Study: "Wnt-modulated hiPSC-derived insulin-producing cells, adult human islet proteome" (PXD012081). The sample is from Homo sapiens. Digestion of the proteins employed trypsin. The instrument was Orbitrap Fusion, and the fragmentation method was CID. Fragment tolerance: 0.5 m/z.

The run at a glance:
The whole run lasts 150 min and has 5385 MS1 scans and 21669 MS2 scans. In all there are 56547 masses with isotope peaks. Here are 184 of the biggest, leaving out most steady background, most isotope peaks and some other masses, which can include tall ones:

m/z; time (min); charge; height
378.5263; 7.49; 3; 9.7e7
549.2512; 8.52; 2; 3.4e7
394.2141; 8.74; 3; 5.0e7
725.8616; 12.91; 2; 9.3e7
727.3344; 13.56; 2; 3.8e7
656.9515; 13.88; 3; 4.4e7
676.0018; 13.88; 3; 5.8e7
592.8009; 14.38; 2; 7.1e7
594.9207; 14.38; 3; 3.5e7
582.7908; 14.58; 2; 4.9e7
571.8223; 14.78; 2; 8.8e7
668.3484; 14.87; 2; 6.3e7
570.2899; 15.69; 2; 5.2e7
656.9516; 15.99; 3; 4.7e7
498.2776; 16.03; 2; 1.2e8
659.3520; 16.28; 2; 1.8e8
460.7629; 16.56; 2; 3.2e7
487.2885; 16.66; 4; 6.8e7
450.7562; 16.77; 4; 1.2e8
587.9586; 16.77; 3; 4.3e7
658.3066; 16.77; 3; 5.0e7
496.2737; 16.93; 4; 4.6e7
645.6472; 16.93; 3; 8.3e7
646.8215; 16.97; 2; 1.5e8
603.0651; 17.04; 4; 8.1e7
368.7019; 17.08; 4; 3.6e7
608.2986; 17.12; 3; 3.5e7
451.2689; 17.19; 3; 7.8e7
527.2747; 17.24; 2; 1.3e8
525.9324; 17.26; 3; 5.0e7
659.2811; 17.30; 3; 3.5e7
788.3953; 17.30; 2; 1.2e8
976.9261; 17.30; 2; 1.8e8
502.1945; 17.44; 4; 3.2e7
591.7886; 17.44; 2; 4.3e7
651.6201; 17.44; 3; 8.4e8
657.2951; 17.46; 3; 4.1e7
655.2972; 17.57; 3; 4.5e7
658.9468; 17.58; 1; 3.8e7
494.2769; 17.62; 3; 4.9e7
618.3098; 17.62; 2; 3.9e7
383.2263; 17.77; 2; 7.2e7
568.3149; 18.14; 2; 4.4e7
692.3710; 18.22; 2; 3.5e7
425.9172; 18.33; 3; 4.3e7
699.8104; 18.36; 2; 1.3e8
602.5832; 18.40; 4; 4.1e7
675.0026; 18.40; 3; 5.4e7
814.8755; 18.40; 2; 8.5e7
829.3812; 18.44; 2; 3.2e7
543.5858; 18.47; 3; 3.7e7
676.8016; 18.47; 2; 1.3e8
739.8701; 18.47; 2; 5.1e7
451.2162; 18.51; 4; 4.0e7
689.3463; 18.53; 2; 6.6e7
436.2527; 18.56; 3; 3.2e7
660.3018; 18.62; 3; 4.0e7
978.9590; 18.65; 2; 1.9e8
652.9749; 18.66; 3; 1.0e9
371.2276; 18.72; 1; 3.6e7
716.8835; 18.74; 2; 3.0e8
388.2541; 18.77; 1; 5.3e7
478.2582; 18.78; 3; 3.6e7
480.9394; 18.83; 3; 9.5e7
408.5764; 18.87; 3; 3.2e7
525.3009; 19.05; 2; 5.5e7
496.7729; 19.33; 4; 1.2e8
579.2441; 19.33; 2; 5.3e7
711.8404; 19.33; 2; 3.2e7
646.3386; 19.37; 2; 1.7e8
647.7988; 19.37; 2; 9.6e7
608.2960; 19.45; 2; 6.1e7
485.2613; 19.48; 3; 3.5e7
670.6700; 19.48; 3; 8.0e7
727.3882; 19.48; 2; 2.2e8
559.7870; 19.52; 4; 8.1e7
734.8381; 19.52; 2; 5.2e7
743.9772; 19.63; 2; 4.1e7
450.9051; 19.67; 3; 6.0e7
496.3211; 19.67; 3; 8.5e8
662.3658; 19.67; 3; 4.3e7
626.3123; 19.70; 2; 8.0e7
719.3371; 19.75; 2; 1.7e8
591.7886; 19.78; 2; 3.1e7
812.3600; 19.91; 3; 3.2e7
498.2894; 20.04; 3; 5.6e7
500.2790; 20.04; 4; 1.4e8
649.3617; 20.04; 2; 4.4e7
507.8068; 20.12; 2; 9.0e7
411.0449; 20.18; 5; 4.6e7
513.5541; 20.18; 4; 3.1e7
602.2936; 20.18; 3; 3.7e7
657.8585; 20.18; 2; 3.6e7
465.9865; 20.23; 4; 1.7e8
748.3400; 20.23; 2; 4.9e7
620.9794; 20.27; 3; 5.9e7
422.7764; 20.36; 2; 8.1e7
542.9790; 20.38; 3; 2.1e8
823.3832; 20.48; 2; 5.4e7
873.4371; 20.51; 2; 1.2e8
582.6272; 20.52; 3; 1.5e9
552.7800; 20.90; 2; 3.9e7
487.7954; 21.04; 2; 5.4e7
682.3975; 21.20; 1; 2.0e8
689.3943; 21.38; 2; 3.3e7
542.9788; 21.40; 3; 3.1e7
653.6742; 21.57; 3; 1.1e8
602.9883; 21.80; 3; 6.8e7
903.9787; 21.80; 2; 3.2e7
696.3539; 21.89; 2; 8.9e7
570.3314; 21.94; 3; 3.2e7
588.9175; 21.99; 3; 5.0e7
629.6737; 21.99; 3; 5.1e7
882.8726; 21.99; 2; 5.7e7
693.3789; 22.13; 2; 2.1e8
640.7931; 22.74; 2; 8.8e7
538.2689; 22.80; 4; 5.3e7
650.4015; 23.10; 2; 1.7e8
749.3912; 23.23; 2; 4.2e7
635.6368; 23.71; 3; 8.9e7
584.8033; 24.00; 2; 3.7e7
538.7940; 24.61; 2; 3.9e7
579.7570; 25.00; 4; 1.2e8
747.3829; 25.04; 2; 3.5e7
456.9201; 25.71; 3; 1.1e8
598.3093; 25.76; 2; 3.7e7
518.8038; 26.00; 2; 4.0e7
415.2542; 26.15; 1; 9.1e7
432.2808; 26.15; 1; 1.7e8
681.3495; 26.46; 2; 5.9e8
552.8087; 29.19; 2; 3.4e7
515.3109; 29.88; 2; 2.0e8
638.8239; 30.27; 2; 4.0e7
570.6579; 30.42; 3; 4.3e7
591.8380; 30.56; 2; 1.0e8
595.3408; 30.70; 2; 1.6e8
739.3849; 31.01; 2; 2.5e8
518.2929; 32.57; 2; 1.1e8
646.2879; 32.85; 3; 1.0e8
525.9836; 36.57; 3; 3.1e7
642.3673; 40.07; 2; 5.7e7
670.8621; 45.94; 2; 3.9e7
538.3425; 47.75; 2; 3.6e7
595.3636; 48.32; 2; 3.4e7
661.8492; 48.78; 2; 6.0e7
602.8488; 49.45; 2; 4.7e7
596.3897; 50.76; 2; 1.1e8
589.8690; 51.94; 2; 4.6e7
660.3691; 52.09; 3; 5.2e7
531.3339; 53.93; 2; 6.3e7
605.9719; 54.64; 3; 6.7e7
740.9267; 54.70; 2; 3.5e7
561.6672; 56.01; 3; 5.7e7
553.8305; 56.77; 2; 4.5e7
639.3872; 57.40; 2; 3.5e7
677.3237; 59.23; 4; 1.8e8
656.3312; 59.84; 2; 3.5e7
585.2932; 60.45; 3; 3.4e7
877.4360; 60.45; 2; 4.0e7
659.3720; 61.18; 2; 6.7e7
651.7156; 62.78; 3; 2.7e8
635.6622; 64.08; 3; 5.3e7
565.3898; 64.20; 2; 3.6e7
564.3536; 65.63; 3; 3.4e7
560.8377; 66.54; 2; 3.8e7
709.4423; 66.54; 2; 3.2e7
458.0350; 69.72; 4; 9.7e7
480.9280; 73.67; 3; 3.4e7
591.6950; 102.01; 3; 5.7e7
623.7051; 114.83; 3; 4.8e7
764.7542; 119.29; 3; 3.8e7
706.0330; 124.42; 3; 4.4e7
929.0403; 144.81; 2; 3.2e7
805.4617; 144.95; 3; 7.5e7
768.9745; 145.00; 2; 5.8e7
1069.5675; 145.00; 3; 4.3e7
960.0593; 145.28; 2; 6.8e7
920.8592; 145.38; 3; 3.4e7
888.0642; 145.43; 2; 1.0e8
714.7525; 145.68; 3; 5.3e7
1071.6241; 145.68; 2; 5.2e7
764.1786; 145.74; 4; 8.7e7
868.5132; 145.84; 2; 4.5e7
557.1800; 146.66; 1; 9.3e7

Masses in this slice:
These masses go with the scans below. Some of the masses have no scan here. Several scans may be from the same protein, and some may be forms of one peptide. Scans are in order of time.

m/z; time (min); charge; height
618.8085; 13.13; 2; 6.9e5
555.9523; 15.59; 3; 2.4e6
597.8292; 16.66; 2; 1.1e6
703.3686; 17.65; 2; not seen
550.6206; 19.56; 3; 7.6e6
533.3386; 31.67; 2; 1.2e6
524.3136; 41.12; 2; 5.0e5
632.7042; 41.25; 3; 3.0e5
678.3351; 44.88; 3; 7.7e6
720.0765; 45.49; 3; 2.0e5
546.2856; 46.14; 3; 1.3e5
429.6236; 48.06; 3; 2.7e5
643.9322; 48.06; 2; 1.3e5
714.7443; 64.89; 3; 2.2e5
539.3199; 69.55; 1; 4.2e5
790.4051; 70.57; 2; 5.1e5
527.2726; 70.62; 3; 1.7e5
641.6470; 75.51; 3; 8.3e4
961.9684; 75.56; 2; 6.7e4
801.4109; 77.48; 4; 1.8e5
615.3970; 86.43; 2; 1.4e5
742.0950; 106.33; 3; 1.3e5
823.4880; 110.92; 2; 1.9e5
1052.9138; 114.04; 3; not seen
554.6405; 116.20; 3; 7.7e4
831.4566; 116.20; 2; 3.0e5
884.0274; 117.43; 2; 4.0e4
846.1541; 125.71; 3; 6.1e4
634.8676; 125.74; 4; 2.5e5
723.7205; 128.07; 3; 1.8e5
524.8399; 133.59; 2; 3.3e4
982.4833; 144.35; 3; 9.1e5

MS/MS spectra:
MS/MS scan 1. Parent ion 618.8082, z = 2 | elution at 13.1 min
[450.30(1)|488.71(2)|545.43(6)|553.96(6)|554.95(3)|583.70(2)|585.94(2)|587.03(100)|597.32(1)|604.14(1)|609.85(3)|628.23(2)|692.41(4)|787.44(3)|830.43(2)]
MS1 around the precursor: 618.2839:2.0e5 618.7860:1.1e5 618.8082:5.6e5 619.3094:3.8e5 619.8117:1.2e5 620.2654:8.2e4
Assignments: 450.30 = y3, 545.43 = b3, 609.85 = precursor-H2O++, 692.41 = y5, 787.44 = b5
Possible identities:
1) (tmt)-AEDIEQM(ox)R | good
From: TBC1 domain family member 9B (TBC1D9B, Q66K14)

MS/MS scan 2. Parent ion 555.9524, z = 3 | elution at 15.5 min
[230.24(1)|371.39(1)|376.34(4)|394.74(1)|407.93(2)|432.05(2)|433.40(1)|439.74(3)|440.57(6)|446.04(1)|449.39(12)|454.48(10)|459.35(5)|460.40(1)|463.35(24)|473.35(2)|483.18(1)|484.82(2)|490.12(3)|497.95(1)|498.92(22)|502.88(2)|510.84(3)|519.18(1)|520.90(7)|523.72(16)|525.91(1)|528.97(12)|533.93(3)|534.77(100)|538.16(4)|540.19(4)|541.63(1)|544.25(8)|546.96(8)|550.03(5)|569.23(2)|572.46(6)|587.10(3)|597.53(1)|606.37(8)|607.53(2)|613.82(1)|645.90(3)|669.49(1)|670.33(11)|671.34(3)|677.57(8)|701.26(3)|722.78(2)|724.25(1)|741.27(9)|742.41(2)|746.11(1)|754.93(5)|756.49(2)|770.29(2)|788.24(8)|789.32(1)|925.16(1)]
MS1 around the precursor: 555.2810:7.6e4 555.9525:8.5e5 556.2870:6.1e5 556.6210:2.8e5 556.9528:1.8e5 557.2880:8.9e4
Assignments: 376.34 = y1, 439.74 = y5++, 463.35 = b6++, 498.92 = b7++, 540.19 = y7++, 550.03 = precursor-H2O+++, 572.46 = b8++, 587.10 = b3, 645.90 = b9++, 670.33 = y3, 671.34 = y3 M+1, 701.26 = b4, 741.27 = y4, 742.41 = y4 M+1, 770.29 = b5-H2O, 788.24 = b5, 789.32 = b5 M+1
Possible identities:
1) (tmt)-NENNSHAFM(ox)K(tmt) | firm
From: Sister chromatid cohesion protein PDS5 homolog A (PDS5A, Q29RF7)

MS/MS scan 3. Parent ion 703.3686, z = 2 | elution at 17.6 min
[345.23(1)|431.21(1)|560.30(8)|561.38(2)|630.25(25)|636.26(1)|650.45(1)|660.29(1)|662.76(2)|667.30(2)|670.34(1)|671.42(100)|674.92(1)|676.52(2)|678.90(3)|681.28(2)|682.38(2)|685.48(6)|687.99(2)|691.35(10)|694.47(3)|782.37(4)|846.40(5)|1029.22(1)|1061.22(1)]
Assignments: 560.30 = y4, 694.47 = precursor-H2O++, 846.40 = b6
Possible identities:
1) (tmt)-M(ox)ALVADEQQR | good
From: AT-rich interactive domain-containing protein 3A (ARID3A, Q99856)

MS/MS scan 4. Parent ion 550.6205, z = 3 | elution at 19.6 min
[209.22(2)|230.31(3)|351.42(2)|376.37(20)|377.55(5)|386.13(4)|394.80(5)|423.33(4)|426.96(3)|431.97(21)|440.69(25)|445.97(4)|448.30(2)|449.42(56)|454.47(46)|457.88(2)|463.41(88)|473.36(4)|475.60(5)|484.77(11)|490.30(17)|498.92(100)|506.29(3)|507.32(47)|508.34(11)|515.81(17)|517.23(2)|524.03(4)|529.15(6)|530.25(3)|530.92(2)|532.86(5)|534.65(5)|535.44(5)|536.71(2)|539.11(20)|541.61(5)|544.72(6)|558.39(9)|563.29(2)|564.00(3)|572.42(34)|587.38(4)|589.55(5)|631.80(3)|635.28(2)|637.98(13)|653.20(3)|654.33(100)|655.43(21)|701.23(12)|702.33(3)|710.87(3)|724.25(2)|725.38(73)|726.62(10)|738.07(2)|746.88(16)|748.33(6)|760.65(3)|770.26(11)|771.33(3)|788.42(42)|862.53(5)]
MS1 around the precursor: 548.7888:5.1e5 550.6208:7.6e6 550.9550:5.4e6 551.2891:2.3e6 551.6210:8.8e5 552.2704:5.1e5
Against scan 2, the neutral mass is about 16.00 Da lighter. The peaks in common include scan 2's b3, b4, b5, b6++, b7++, b8++ and y1. Shifted by that mass, divided by the ion's charge: that scan's b9++ to 637.98, y3 to 654.33, y4 to 725.38, y5++ to 431.97.
Assignments: 376.37 = y1, 377.55 = y1 M+1, 394.80 = b5++, 431.97 = y5++, 454.47 = b6-H2O++, 463.41 = b6++, 473.36 = b2, 498.92 = b7++, 507.32 = y2, 508.34 = y2 M+1, 572.42 = b8++, 587.38 = b3, 637.98 = b9++, 654.33 = y3, 655.43 = y3 M+1, 701.23 = b4, 702.33 = b4 M+1, 725.38 = y4, 770.26 = b5-H2O, 788.42 = b5, 862.53 = y5
Possible identities:
1) (tmt)-NENNSHAFMK(tmt) | firm
From: Sister chromatid cohesion protein PDS5 homolog A (PDS5A, Q29RF7)

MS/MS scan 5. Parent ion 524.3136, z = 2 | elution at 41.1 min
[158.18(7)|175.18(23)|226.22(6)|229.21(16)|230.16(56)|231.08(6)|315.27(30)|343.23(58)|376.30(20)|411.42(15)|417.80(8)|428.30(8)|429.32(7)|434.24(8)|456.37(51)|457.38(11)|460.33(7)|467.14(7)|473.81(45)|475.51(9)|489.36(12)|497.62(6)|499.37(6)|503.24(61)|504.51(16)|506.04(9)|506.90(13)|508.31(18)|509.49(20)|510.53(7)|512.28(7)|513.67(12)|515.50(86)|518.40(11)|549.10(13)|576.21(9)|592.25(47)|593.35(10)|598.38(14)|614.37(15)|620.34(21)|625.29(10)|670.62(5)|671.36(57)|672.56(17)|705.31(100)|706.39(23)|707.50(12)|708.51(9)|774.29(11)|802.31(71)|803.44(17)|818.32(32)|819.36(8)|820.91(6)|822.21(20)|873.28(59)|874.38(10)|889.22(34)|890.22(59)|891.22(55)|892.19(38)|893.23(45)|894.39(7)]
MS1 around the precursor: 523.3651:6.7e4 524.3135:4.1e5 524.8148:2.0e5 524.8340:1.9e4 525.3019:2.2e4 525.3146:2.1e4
Assignments: 158.18 = y1-NH3, 175.18 = y1, 315.27 = a1, 343.23 = b1, 428.30 = a2, 456.37 = b2, 457.38 = b2 M+1, 515.50 = precursor-H2O++, 592.25 = y6, 593.35 = y6 M+1, 671.36 = b5, 705.31 = y7, 706.39 = y7 M+1, 802.31 = b6, 803.44 = b6 M+1
Possible identities:
1) (tmt)-LLGASMAR | firm
From: Polypeptide N-acetylgalactosaminyltransferase-like 6 (GALNTL6, Q49A17)

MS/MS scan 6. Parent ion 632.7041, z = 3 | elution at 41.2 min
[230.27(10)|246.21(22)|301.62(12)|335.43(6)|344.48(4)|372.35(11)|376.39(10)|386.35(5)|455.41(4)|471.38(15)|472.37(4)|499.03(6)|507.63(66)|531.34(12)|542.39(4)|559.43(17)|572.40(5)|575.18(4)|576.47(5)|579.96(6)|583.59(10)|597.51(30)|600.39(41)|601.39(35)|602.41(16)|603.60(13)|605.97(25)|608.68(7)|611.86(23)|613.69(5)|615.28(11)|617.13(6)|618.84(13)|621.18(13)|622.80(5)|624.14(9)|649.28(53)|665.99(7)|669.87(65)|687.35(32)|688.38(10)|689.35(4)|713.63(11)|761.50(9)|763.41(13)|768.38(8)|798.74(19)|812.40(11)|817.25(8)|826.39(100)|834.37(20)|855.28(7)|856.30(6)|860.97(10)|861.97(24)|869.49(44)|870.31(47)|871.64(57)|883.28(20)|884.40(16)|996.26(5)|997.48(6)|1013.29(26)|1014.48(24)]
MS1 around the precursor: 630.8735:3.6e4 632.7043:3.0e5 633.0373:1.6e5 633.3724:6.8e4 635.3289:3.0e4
Assignments: 246.21 = y2, 372.35 = b2, 471.38 = b3, 472.37 = b3 M+1, 507.63 = y7++, 559.43 = y5, 572.40 = a4, 600.39 = b4, 649.28 = y10++, 669.87 = b9++, 687.35 = b5, 688.38 = b5 M+1, 713.63 = y11++, 761.50 = b11++, 763.41 = y12++, 798.74 = y13++, 826.39 = b12++, 861.97 = b13++
Possible identities:
1) (tmt)-AAVESPVPK(tmt)PSEAR | firm
From: Transmembrane protein 102 (TMEM102, Q8N9M5)

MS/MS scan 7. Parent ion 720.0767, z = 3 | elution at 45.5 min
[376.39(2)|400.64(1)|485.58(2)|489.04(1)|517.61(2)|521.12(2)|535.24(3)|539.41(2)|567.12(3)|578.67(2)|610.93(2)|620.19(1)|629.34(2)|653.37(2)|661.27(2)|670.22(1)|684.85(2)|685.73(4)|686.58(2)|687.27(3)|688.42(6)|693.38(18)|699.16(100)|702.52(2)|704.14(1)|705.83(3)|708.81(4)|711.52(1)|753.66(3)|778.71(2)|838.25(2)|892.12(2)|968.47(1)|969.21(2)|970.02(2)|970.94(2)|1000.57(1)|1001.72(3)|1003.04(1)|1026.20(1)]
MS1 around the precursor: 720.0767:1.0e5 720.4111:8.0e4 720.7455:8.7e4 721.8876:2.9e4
Assignments: 567.12 = b6++, 653.37 = y3, 753.66 = b10++
Possible identities:
1) (tmt)-M(ox)K(tmt)ELGVSTNANYK(tmt) | good
From: Ubiquitin-like domain-containing CTD phosphatase 1 (UBLCP1, Q8WVY7)

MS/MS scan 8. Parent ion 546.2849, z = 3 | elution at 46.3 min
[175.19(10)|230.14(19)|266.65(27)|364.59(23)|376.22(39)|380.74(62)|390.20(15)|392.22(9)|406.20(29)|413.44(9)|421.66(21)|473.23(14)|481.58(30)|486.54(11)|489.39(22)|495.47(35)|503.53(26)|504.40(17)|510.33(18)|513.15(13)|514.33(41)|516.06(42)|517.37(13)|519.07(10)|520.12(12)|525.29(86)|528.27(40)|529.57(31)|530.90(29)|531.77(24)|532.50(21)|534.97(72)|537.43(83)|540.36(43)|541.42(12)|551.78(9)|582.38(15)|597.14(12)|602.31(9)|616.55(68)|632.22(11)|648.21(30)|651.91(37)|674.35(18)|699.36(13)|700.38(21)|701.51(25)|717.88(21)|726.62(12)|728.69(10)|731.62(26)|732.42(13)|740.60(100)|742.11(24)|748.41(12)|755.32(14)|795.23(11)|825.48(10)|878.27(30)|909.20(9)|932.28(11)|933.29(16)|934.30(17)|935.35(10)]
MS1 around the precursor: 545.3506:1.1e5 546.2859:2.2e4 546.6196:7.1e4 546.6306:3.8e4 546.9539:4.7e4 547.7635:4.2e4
Assignments: 175.19 = y1, 364.59 = b4++, 406.20 = y3, 421.66 = b5++, 495.47 = b6++, 534.97 = y4, 540.36 = precursor-H2O+++, 551.78 = b7++, 616.55 = b8++, 648.21 = y5, 651.91 = b9++, 795.23 = y6, 909.20 = y7
Possible identities:
1) (tmt)-RNVENFLEAC(cam)R | firm
From: Leucine-rich repeat and calponin homology domain-containing protein 1 (LRCH1, Q9Y2L9) (or a close relative)

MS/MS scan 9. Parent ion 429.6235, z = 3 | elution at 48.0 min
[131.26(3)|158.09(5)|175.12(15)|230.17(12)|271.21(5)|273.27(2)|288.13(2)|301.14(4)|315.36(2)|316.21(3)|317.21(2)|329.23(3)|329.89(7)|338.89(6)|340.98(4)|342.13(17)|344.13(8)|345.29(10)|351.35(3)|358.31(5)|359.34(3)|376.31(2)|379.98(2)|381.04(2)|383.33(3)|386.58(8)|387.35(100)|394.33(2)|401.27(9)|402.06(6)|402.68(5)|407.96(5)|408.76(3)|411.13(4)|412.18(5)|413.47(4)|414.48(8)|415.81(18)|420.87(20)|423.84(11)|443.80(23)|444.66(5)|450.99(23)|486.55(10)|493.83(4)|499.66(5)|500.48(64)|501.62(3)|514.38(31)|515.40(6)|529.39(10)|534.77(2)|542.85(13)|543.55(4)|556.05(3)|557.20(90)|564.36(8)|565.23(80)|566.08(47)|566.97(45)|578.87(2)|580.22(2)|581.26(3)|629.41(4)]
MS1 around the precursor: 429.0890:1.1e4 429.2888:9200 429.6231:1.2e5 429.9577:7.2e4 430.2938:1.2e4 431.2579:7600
Assignments: 175.12 = y1, 288.13 = y2, 301.14 = b1, 387.35 = b3++, 401.27 = y3, 423.84 = precursor-H2O+++, 443.80 = b4++, 500.48 = b5++, 514.38 = y4, 515.40 = y4 M+1, 557.20 = b6++, 629.41 = y5
Possible identities:
1) (tmt)-AK(tmt)DLILR | firm
From: Serine/threonine-protein kinase 38-like (STK38L, Q9Y2H1) (or a close relative)

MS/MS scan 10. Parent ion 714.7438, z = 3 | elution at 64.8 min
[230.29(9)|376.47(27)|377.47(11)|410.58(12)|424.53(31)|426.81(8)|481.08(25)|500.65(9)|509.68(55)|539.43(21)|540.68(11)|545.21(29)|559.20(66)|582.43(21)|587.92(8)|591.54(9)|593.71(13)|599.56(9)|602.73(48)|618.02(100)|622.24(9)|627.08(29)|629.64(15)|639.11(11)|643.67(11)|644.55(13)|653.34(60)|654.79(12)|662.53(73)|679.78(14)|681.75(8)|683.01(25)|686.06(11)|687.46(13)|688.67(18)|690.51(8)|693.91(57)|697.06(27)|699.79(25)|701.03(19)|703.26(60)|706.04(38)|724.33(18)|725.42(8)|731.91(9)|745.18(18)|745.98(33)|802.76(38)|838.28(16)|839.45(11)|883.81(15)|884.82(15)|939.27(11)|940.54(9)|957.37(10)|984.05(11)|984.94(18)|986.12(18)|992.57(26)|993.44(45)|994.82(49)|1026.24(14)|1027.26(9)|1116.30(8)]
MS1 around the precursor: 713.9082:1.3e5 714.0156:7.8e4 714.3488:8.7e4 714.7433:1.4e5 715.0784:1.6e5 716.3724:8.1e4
Assignments: 376.47 = y1, 424.53 = b3++, 481.08 = b4++, 509.68 = b5++, 539.43 = y2, 559.20 = b6++, 602.73 = b7++, 653.34 = y3 or b8++, 690.51 = a2, 724.33 = y4, 725.42 = y4 M+1, 802.76 = b11++
Possible identities:
1) (tmt)-MK(tmt)ELGVSTNANYK(tmt) | firm
From: Ubiquitin-like domain-containing CTD phosphatase 1 (UBLCP1, Q8WVY7)

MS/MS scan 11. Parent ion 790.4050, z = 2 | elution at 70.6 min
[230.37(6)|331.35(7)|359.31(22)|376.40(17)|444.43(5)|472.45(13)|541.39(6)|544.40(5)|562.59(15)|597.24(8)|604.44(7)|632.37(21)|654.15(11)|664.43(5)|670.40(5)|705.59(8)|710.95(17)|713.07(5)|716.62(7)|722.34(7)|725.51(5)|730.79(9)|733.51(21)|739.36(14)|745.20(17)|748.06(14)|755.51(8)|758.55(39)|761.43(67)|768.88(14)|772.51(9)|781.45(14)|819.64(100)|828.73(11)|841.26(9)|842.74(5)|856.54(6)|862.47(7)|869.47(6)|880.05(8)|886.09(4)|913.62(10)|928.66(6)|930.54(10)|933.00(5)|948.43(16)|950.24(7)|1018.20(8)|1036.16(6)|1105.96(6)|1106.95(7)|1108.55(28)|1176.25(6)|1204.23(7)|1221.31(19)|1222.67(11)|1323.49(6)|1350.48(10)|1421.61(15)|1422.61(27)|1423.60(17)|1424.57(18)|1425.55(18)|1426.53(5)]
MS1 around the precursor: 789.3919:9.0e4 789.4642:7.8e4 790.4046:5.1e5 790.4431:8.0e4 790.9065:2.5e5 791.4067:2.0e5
Assignments: 331.35 = a1, 359.31 = b1, 376.40 = y1, 444.43 = a2, 472.45 = b2, 544.40 = y2-H2O, 562.59 = y2, 604.44 = a3, 632.37 = b3, 722.34 = y3, 733.51 = a4, 761.43 = b4, 781.45 = precursor-H2O++, 819.64 = y4, 930.54 = y5-H2O, 948.43 = y5, 1108.55 = y6
Possible identities:
1) (tmt)-ELC(cam)EPC(cam)WK(tmt) | firm
From: Tuberin (TSC2, P49815)

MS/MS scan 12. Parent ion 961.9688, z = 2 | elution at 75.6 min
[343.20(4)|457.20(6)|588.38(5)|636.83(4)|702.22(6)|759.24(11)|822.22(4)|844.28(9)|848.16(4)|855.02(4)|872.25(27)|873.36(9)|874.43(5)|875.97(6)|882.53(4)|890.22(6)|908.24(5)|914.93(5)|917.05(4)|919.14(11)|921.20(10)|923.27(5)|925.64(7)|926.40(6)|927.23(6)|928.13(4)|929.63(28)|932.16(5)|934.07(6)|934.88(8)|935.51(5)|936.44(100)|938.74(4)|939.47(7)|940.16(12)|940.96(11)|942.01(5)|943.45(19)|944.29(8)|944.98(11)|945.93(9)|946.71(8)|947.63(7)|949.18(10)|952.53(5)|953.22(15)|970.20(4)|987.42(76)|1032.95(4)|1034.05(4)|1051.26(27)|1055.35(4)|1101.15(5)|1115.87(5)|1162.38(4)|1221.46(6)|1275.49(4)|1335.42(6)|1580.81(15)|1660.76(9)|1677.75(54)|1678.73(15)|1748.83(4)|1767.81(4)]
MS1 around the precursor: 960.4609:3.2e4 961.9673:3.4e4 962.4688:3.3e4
Assignments: 343.20 = b1, 457.20 = b2, 588.38 = b3, 702.22 = b4, 759.24 = b5, 822.22 = y8, 844.28 = a6, 872.25 = b6, 873.36 = b6 M+1, 936.44 = y9, 953.22 = precursor-H2O++, 970.20 = b7-NH3, 987.42 = b7, 1051.26 = y10, 1221.46 = y12, 1275.49 = b10, 1335.42 = y13, 1580.81 = y15, 1660.76 = b14-NH3, 1677.75 = b14, 1678.73 = b14 M+1, 1748.83 = b15
Possible identities:
1) (tmt)-INMNGIN(deam)NSSGMVDAR | firm
From: Ubiquitin-conjugating enzyme E2 variant 2 (UBE2V2, Q15819)

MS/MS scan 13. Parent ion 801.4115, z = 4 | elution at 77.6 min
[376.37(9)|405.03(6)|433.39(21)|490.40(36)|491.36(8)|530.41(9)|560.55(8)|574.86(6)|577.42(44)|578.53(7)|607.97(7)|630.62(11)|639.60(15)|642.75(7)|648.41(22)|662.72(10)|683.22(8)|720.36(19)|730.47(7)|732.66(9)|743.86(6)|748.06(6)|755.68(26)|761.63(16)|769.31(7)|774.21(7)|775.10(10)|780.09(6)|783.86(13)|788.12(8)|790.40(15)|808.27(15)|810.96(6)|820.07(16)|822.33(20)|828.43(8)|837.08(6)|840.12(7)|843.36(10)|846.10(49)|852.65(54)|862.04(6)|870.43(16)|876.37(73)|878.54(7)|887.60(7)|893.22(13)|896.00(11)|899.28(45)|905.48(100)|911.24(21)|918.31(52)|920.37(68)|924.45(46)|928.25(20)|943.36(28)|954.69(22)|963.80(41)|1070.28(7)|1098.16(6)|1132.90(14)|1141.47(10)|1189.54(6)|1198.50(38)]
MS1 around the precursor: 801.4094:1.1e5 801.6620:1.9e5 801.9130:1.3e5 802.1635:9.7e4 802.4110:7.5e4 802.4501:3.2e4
Assignments: 376.37 = y1, 405.03 = y6++, 433.39 = y2, 490.40 = y3, 491.36 = y3 M+1, 577.42 = y4, 578.53 = y4 M+1, 639.60 = y11++, 648.41 = y5, 683.22 = y12++, 732.66 = y13++ or b19+++, 761.63 = b20+++ or b12-H2O++, 790.40 = y6-H2O, 808.27 = y6, 810.96 = b13-H2O++, 820.07 = b13++, 852.65 = b22+++, 870.43 = b14++ or b23-H2O+++, 876.37 = b23+++, 905.48 = b24+++, 911.24 = b15-H2O++, 920.37 = b15++, 924.45 = b25+++, 943.36 = b26+++, 954.69 = b16-H2O++, 963.80 = b16++, 1141.47 = b20++, 1198.50 = b21++
Possible identities:
1) (tmt)-TN(deam)HIGHTGYLNTVTVSPDGSLC(cam)ASGGK(tmt) | tentative
2) (tmt)-TNHIGHTGYLN(deam)TVTVSPDGSLC(cam)ASGGK(tmt) | speculative
The peaks do not settle the modification site.
From: Small ribosomal subunit protein RACK1 (RACK1, P63244)

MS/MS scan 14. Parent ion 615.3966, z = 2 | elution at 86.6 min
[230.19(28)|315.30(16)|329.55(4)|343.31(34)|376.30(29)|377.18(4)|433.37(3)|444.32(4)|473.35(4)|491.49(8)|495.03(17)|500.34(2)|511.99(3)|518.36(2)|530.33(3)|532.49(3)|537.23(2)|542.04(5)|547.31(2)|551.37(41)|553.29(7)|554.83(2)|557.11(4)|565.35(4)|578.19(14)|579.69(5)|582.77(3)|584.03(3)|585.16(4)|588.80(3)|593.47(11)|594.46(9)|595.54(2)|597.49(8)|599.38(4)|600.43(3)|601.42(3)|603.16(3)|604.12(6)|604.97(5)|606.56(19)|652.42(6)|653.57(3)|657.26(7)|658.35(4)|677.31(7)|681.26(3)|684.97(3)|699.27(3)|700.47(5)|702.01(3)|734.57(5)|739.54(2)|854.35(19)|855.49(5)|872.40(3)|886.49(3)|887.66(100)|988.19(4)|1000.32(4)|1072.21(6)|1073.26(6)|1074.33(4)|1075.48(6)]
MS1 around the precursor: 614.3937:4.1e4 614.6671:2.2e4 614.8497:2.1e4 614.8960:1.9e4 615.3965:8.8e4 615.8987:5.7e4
Assignments: 315.30 = a1, 343.31 = b1, 376.30 = y1, 377.18 = y1 M+1, 473.35 = y2-H2O, 553.29 = b3, 578.19 = y3, 606.56 = precursor-H2O++, 652.42 = b4, 653.57 = b4 M+1, 677.31 = y4, 739.54 = b5, 854.35 = b6, 855.49 = b6 M+1, 887.66 = y6
Possible identities:
1) (tmt)-LPLVSDK(tmt) | firm
From: GREB1-like protein (GREB1L, Q9C091)

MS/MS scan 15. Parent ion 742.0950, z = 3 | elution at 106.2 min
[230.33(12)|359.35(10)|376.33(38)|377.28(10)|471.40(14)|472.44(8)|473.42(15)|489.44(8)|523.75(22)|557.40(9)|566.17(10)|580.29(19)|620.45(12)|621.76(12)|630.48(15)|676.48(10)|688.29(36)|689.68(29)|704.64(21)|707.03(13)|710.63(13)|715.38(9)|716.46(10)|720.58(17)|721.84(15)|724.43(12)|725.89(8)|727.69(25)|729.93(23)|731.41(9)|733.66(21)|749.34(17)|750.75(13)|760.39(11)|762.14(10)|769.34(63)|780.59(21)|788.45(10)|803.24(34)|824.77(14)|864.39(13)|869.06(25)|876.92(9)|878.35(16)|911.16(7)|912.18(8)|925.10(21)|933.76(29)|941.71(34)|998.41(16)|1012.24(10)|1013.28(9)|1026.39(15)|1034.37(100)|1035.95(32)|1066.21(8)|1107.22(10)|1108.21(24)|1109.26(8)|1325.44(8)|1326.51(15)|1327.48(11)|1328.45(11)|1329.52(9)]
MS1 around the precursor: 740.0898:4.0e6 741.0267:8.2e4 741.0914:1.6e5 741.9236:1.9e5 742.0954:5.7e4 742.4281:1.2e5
Assignments: 376.33 = y1, 377.28 = y1 M+1, 489.44 = y2, 580.29 = b6++, 620.45 = y3, 630.48 = b7++, 688.29 = b4, 731.41 = y4-H2O, 749.34 = y4, 769.34 = y9++, 803.24 = b10++, 864.39 = y5, 876.92 = y11++, 925.10 = b12++, 933.76 = y12++
Possible identities:
1) (tmt)-EITDK(tmt)ITTDEMIK(tmt) | firm
From: Sister chromatid cohesion protein PDS5 homolog A (PDS5A, Q29RF7)

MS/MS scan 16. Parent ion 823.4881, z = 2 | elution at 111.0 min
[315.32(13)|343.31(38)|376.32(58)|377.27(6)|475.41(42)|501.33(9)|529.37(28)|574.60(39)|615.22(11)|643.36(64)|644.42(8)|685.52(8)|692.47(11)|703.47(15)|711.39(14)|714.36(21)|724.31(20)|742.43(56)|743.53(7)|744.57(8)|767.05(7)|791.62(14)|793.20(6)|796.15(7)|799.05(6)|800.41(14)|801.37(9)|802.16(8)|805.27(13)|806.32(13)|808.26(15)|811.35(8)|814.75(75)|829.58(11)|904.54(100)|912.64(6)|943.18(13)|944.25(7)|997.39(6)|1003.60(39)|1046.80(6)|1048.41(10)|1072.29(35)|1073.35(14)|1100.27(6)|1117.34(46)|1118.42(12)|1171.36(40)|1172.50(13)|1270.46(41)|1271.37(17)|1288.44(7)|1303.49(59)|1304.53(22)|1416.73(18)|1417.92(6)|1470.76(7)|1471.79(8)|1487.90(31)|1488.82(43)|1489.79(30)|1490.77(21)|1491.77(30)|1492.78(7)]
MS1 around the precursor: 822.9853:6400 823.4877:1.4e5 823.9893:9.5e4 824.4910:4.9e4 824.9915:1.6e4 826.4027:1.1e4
Assignments: 315.32 = a1, 343.31 = b1, 376.32 = y1, 377.27 = y1 M+1, 475.41 = y2, 501.33 = a2, 529.37 = b2, 574.60 = y3, 615.22 = a3, 643.36 = b3, 644.42 = b3 M+1, 685.52 = y4-H2O, 703.47 = y4, 714.36 = a4, 724.31 = b4-H2O, 742.43 = b4, 743.53 = b4 M+1, 800.41 = y5-NH3, 801.37 = y5-NH3 M+1, 811.35 = b5-H2O, 814.75 = precursor-H2O++, 829.58 = b5, 904.54 = y6, 1003.60 = y7, 1117.34 = y8, 1118.42 = y8 M+1, 1270.46 = b9, 1271.37 = b9 M+1, 1303.49 = y9, 1304.53 = y9 M+1
Possible identities:
1) (tmt)-LWNVSNEVVK(tmt) | firm
From: GATOR2 complex protein WDR24 (WDR24, Q96S15)

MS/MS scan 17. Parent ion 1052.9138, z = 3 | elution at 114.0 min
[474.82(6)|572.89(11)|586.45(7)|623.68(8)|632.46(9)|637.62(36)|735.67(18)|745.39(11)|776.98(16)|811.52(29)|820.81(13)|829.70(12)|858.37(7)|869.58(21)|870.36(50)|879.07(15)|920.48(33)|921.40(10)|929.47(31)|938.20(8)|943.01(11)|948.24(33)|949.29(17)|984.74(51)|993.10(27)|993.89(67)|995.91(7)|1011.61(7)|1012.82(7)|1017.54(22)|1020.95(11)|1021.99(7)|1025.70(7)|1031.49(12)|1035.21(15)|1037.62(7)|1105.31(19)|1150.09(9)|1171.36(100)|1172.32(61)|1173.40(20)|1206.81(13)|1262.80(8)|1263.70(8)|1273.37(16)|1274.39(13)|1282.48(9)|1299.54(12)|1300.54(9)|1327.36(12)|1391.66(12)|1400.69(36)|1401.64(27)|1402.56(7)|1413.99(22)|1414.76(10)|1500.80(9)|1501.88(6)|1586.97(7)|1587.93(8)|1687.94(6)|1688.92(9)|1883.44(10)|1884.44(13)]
Assignments: 474.82 = b7++, 572.89 = b9++, 586.45 = y8++, 637.62 = b10++, 735.67 = b12++, 745.39 = y4, 829.70 = b14++, 858.37 = y5, 870.36 = b15-NH3++ or b15-H2O++, 879.07 = b15++, 920.48 = b16-H2O++, 929.47 = b16++, 943.01 = y24+++ or y15++, 948.24 = b7, 949.29 = b7 M+1, 984.74 = b17-H2O++ or b17-NH3++, 993.89 = b17++, 1105.31 = y18++, 1150.09 = b20++, 1171.36 = y8, 1172.32 = y8 M+1, 1206.81 = b21++, 1262.80 = b22++, 1273.37 = b10, 1274.39 = b10 M+1, 1282.48 = y9-NH3, 1299.54 = y9, 1300.54 = y9 M+1, 1327.36 = b23++, 1391.66 = b24++, 1400.69 = y10, 1401.64 = y10 M+1, 1413.99 = y24++, 1687.94 = y13
Possible identities:
1) (tmt)-TPPTANHPVEPVTSVTQPSELLQQK(tmt) | firm
From: Protein transport protein Sec24B (SEC24B, O95487)

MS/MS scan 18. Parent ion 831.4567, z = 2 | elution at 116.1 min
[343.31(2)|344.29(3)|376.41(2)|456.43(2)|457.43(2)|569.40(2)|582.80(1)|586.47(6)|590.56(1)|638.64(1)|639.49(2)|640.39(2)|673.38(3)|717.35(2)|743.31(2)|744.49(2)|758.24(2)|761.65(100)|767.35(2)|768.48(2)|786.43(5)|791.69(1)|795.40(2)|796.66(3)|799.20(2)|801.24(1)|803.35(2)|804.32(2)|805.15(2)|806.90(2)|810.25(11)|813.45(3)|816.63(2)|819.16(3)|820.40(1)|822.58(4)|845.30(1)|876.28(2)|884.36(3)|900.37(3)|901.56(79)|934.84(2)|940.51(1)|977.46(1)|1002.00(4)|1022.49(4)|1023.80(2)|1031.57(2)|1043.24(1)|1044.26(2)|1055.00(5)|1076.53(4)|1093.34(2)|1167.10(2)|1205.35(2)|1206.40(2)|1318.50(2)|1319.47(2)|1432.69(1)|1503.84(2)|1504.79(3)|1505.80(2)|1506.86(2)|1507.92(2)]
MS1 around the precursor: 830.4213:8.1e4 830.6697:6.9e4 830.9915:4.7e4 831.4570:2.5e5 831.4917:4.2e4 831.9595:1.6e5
Assignments: 344.29 = b1, 457.43 = b2, 586.47 = b3, 673.38 = b4, 743.31 = y6-H2O, 761.65 = y6, 786.43 = b5, 822.58 = precursor-H2O++, 884.36 = b6-NH3, 901.56 = b6, 1076.53 = y9
Possible identities:
1) (tmt)-NLESIDPQFTIR | firm
From: Leucine-rich repeat and calponin homology domain-containing protein 1 (LRCH1, Q9Y2L9)

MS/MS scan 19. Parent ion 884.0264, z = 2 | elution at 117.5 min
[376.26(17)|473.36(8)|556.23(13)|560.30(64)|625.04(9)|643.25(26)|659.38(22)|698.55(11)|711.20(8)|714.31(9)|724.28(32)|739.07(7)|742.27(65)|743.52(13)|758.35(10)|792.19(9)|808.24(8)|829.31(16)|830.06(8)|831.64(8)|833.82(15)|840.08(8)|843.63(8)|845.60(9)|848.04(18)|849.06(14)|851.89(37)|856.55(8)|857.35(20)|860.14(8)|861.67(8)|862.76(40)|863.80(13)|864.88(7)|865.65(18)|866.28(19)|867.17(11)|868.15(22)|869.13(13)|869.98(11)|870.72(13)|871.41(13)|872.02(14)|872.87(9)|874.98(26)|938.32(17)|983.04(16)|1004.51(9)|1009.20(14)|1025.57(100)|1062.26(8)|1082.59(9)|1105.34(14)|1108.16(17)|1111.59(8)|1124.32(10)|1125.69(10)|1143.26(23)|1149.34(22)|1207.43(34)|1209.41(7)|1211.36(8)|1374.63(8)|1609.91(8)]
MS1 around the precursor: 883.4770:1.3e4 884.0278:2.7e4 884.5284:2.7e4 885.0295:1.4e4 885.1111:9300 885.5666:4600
Assignments: 376.26 = y1, 556.23 = b2, 560.30 = y3, 625.04 = b3-H2O, 643.25 = b3, 659.38 = y4, 714.31 = a4, 724.28 = b4-H2O, 742.27 = b4, 758.35 = y5, 829.31 = y6, 874.98 = precursor-H2O++, 938.32 = b6, 1025.57 = y8, 1207.43 = b9, 1374.63 = y11
Possible identities:
1) (tmt)-YYSVPVAVVPSK(tmt) | firm
From: Guided entry of tail-anchored proteins factor 1 (GET1, O00258)

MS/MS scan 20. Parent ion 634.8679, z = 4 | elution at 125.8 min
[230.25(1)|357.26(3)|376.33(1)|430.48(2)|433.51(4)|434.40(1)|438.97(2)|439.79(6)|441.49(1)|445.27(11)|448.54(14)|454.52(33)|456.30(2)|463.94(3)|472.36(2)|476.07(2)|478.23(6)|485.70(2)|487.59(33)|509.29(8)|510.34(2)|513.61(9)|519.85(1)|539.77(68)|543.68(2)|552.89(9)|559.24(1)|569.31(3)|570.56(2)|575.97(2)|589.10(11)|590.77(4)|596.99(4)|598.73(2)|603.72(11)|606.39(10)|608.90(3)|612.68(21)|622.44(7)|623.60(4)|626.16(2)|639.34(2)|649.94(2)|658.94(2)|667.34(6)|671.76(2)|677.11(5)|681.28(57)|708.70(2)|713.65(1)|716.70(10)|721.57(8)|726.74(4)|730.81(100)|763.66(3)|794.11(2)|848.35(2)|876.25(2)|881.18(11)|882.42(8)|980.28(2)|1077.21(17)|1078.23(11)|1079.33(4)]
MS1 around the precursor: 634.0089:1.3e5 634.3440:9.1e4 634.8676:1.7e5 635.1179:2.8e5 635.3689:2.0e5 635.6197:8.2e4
Assignments: 463.94 = b4++, 472.36 = b2, 487.59 = b9+++, 509.29 = y4, 510.34 = y4 M+1, 513.61 = b5++, 539.77 = y9++, 552.89 = b11+++ or b6-H2O++, 569.31 = b3, 589.10 = y10++, 606.39 = b12+++, 612.68 = b7++, 622.44 = y5, 681.28 = b8++, 730.81 = b9++, 881.18 = y7
Possible identities:
1) (tmt)-ELPK(tmt)VPTHVPVC(cam)VLGNYR | firm
From: Rab-like protein 6 (RABL6, Q3YEC7)

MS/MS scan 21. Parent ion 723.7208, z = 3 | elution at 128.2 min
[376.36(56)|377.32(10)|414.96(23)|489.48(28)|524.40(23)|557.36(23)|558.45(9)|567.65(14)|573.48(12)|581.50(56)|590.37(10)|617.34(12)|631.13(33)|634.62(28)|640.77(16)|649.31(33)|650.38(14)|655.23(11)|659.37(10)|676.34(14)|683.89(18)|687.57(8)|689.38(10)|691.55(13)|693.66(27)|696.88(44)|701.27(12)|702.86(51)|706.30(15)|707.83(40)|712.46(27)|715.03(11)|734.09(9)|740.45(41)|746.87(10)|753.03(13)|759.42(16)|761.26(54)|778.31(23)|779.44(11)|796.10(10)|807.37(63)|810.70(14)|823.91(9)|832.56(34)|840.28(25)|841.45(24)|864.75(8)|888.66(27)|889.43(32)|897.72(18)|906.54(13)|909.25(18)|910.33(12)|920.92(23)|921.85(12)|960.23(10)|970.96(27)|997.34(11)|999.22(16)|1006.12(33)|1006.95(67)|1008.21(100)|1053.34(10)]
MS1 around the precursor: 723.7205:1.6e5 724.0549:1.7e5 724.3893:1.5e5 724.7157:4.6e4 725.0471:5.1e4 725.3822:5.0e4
Assignments: 376.36 = y1, 377.32 = y1 M+1, 414.96 = b5++, 489.48 = y2, 557.36 = b3, 558.45 = b3 M+1, 581.50 = b8++, 631.13 = b9++, 649.31 = y3, 650.38 = y3 M+1, 761.26 = b11++, 778.31 = y4, 779.44 = y4 M+1, 807.37 = y11++, 864.75 = y12++, 897.72 = b13++, 920.92 = y13++
Possible identities:
1) (tmt)-VIDRDGFEVMEC(cam)IK(tmt) | firm
From: WD repeat-containing protein 70 (WDR70, Q9NW82)

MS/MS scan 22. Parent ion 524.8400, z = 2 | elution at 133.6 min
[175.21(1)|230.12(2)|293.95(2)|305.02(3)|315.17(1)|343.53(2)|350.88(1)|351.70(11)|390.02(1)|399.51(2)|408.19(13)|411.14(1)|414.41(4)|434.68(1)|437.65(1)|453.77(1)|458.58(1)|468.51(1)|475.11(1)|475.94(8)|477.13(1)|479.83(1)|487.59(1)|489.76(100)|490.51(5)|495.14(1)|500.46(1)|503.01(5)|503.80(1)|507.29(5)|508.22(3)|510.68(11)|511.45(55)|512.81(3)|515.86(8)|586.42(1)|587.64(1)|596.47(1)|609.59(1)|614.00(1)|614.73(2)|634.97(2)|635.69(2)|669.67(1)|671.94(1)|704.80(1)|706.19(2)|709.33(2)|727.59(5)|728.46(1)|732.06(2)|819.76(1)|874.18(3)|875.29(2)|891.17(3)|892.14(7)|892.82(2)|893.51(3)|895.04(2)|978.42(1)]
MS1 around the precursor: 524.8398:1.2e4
Assignments: 343.53 = b1, 414.41 = b2, 515.86 = precursor-H2O++, 727.59 = b5, 728.46 = b5 M+1
Possible identities:
1) (tmt)-LALSLFR | tentative

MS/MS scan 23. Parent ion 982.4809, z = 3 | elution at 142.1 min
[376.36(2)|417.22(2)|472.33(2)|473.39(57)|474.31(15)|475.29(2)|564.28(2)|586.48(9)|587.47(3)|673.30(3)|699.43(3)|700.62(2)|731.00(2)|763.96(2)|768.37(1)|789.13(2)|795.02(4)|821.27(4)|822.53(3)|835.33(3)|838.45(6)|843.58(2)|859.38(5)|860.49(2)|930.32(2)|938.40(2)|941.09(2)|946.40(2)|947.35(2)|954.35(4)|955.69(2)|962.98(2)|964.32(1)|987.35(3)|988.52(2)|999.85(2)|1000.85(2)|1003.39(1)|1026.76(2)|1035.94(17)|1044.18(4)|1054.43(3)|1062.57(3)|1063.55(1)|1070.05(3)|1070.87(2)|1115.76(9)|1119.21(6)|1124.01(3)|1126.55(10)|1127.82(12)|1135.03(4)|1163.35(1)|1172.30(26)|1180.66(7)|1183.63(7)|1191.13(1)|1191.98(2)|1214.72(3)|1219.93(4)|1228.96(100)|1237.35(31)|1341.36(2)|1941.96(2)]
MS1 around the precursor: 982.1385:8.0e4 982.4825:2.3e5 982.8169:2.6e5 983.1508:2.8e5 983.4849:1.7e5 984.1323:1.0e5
Assignments: 376.36 = y1, 417.22 = b4-NH3, 473.39 = y2, 474.31 = y2 M+1, 564.28 = b5-NH3, 586.48 = y3, 587.47 = y3 M+1, 699.43 = y4, 700.62 = y4 M+1, 789.13 = y16+++, 795.02 = y10++, 838.45 = b7, 859.38 = y5, 860.49 = y5 M+1, 1035.94 = b16-NH3++, 1044.18 = b16++, 1054.43 = y14++, 1119.21 = y15++, 1124.01 = b17++, 1180.66 = b18++, 1228.96 = b19-NH3++, 1237.35 = b19++
Possible identities:
1) YNGVFQEC(cam)C(cam)QAEDK(tmt)GAC(cam)LLPK(tmt) | firm
From: Albumin (ALB, P02769, Bos taurus), a common contaminant

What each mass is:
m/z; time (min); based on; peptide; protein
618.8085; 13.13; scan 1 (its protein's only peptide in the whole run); (tmt)-AEDIEQM(ox)R; TBC1D9B (rests on one peptide)
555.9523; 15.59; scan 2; (tmt)-NENNSHAFM(ox)K(tmt); PDS5A
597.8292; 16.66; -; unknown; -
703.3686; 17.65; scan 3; (tmt)-M(ox)ALVADEQQR; ARID3A
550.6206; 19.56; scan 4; (tmt)-NENNSHAFMK(tmt); PDS5A
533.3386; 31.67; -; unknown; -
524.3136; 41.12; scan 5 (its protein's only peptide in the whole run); (tmt)-LLGASMAR; GALNTL6 (rests on one peptide)
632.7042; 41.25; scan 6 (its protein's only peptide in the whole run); (tmt)-AAVESPVPK(tmt)PSEAR; TMEM102 (rests on one peptide)
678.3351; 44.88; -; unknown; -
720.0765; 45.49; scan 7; (tmt)-M(ox)K(tmt)ELGVSTNANYK(tmt); UBLCP1
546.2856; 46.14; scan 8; (tmt)-RNVENFLEAC(cam)R; LRCH1 (or a close relative)
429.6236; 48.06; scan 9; (tmt)-AK(tmt)DLILR; STK38L (or a close relative)
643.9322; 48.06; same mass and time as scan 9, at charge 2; (tmt)-AK(tmt)DLILR; STK38L (or a close relative)
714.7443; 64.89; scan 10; (tmt)-MK(tmt)ELGVSTNANYK(tmt); UBLCP1
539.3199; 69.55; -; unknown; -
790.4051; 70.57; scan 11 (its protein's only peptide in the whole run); (tmt)-ELC(cam)EPC(cam)WK(tmt); TSC2 (rests on one peptide)
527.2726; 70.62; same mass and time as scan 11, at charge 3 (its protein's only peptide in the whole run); (tmt)-ELC(cam)EPC(cam)WK(tmt); TSC2 (rests on one peptide)
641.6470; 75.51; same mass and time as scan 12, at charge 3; (tmt)-INMNGIN(deam)NSSGMVDAR; UBE2V2
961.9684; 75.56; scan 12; (tmt)-INMNGIN(deam)NSSGMVDAR; UBE2V2
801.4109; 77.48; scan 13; (tmt)-TN(deam)HIGHTGYLNTVTVSPDGSLC(cam)ASGGK(tmt) (site uncertain); RACK1
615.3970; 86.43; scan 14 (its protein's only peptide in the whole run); (tmt)-LPLVSDK(tmt); GREB1L (rests on one peptide)
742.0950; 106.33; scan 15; (tmt)-EITDK(tmt)ITTDEMIK(tmt); PDS5A
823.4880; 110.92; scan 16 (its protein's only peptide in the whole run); (tmt)-LWNVSNEVVK(tmt); WDR24 (rests on one peptide)
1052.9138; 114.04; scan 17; (tmt)-TPPTANHPVEPVTSVTQPSELLQQK(tmt); SEC24B
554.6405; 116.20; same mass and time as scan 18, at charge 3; (tmt)-NLESIDPQFTIR; LRCH1
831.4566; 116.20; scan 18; (tmt)-NLESIDPQFTIR; LRCH1
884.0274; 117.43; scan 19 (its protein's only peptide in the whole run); (tmt)-YYSVPVAVVPSK(tmt); GET1 (rests on one peptide)
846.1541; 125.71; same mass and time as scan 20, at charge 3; (tmt)-ELPK(tmt)VPTHVPVC(cam)VLGNYR; RABL6
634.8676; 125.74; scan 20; (tmt)-ELPK(tmt)VPTHVPVC(cam)VLGNYR; RABL6
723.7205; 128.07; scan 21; (tmt)-VIDRDGFEVMEC(cam)IK(tmt); WDR70
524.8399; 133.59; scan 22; (tmt)-LALSLFR (uncertain); -
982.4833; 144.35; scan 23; YNGVFQEC(cam)C(cam)QAEDK(tmt)GAC(cam)LLPK(tmt); ALB of Bos taurus, a contaminant

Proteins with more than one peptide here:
- Scans 2, 4 and 15: 2 peptides of Sister chromatid cohesion protein PDS5 homolog A (PDS5A, Q29RF7). These scans cover residues 31-43 and 1042-1051 of its 1337 residues.
- Scans 8 and 18: 2 peptides of Leucine-rich repeat and calponin homology domain-containing protein 1 (LRCH1, Q9Y2L9). These scans cover residues 559-570 and 644-654 of its 728 residues. 1 of the peptides could also come from a close relative.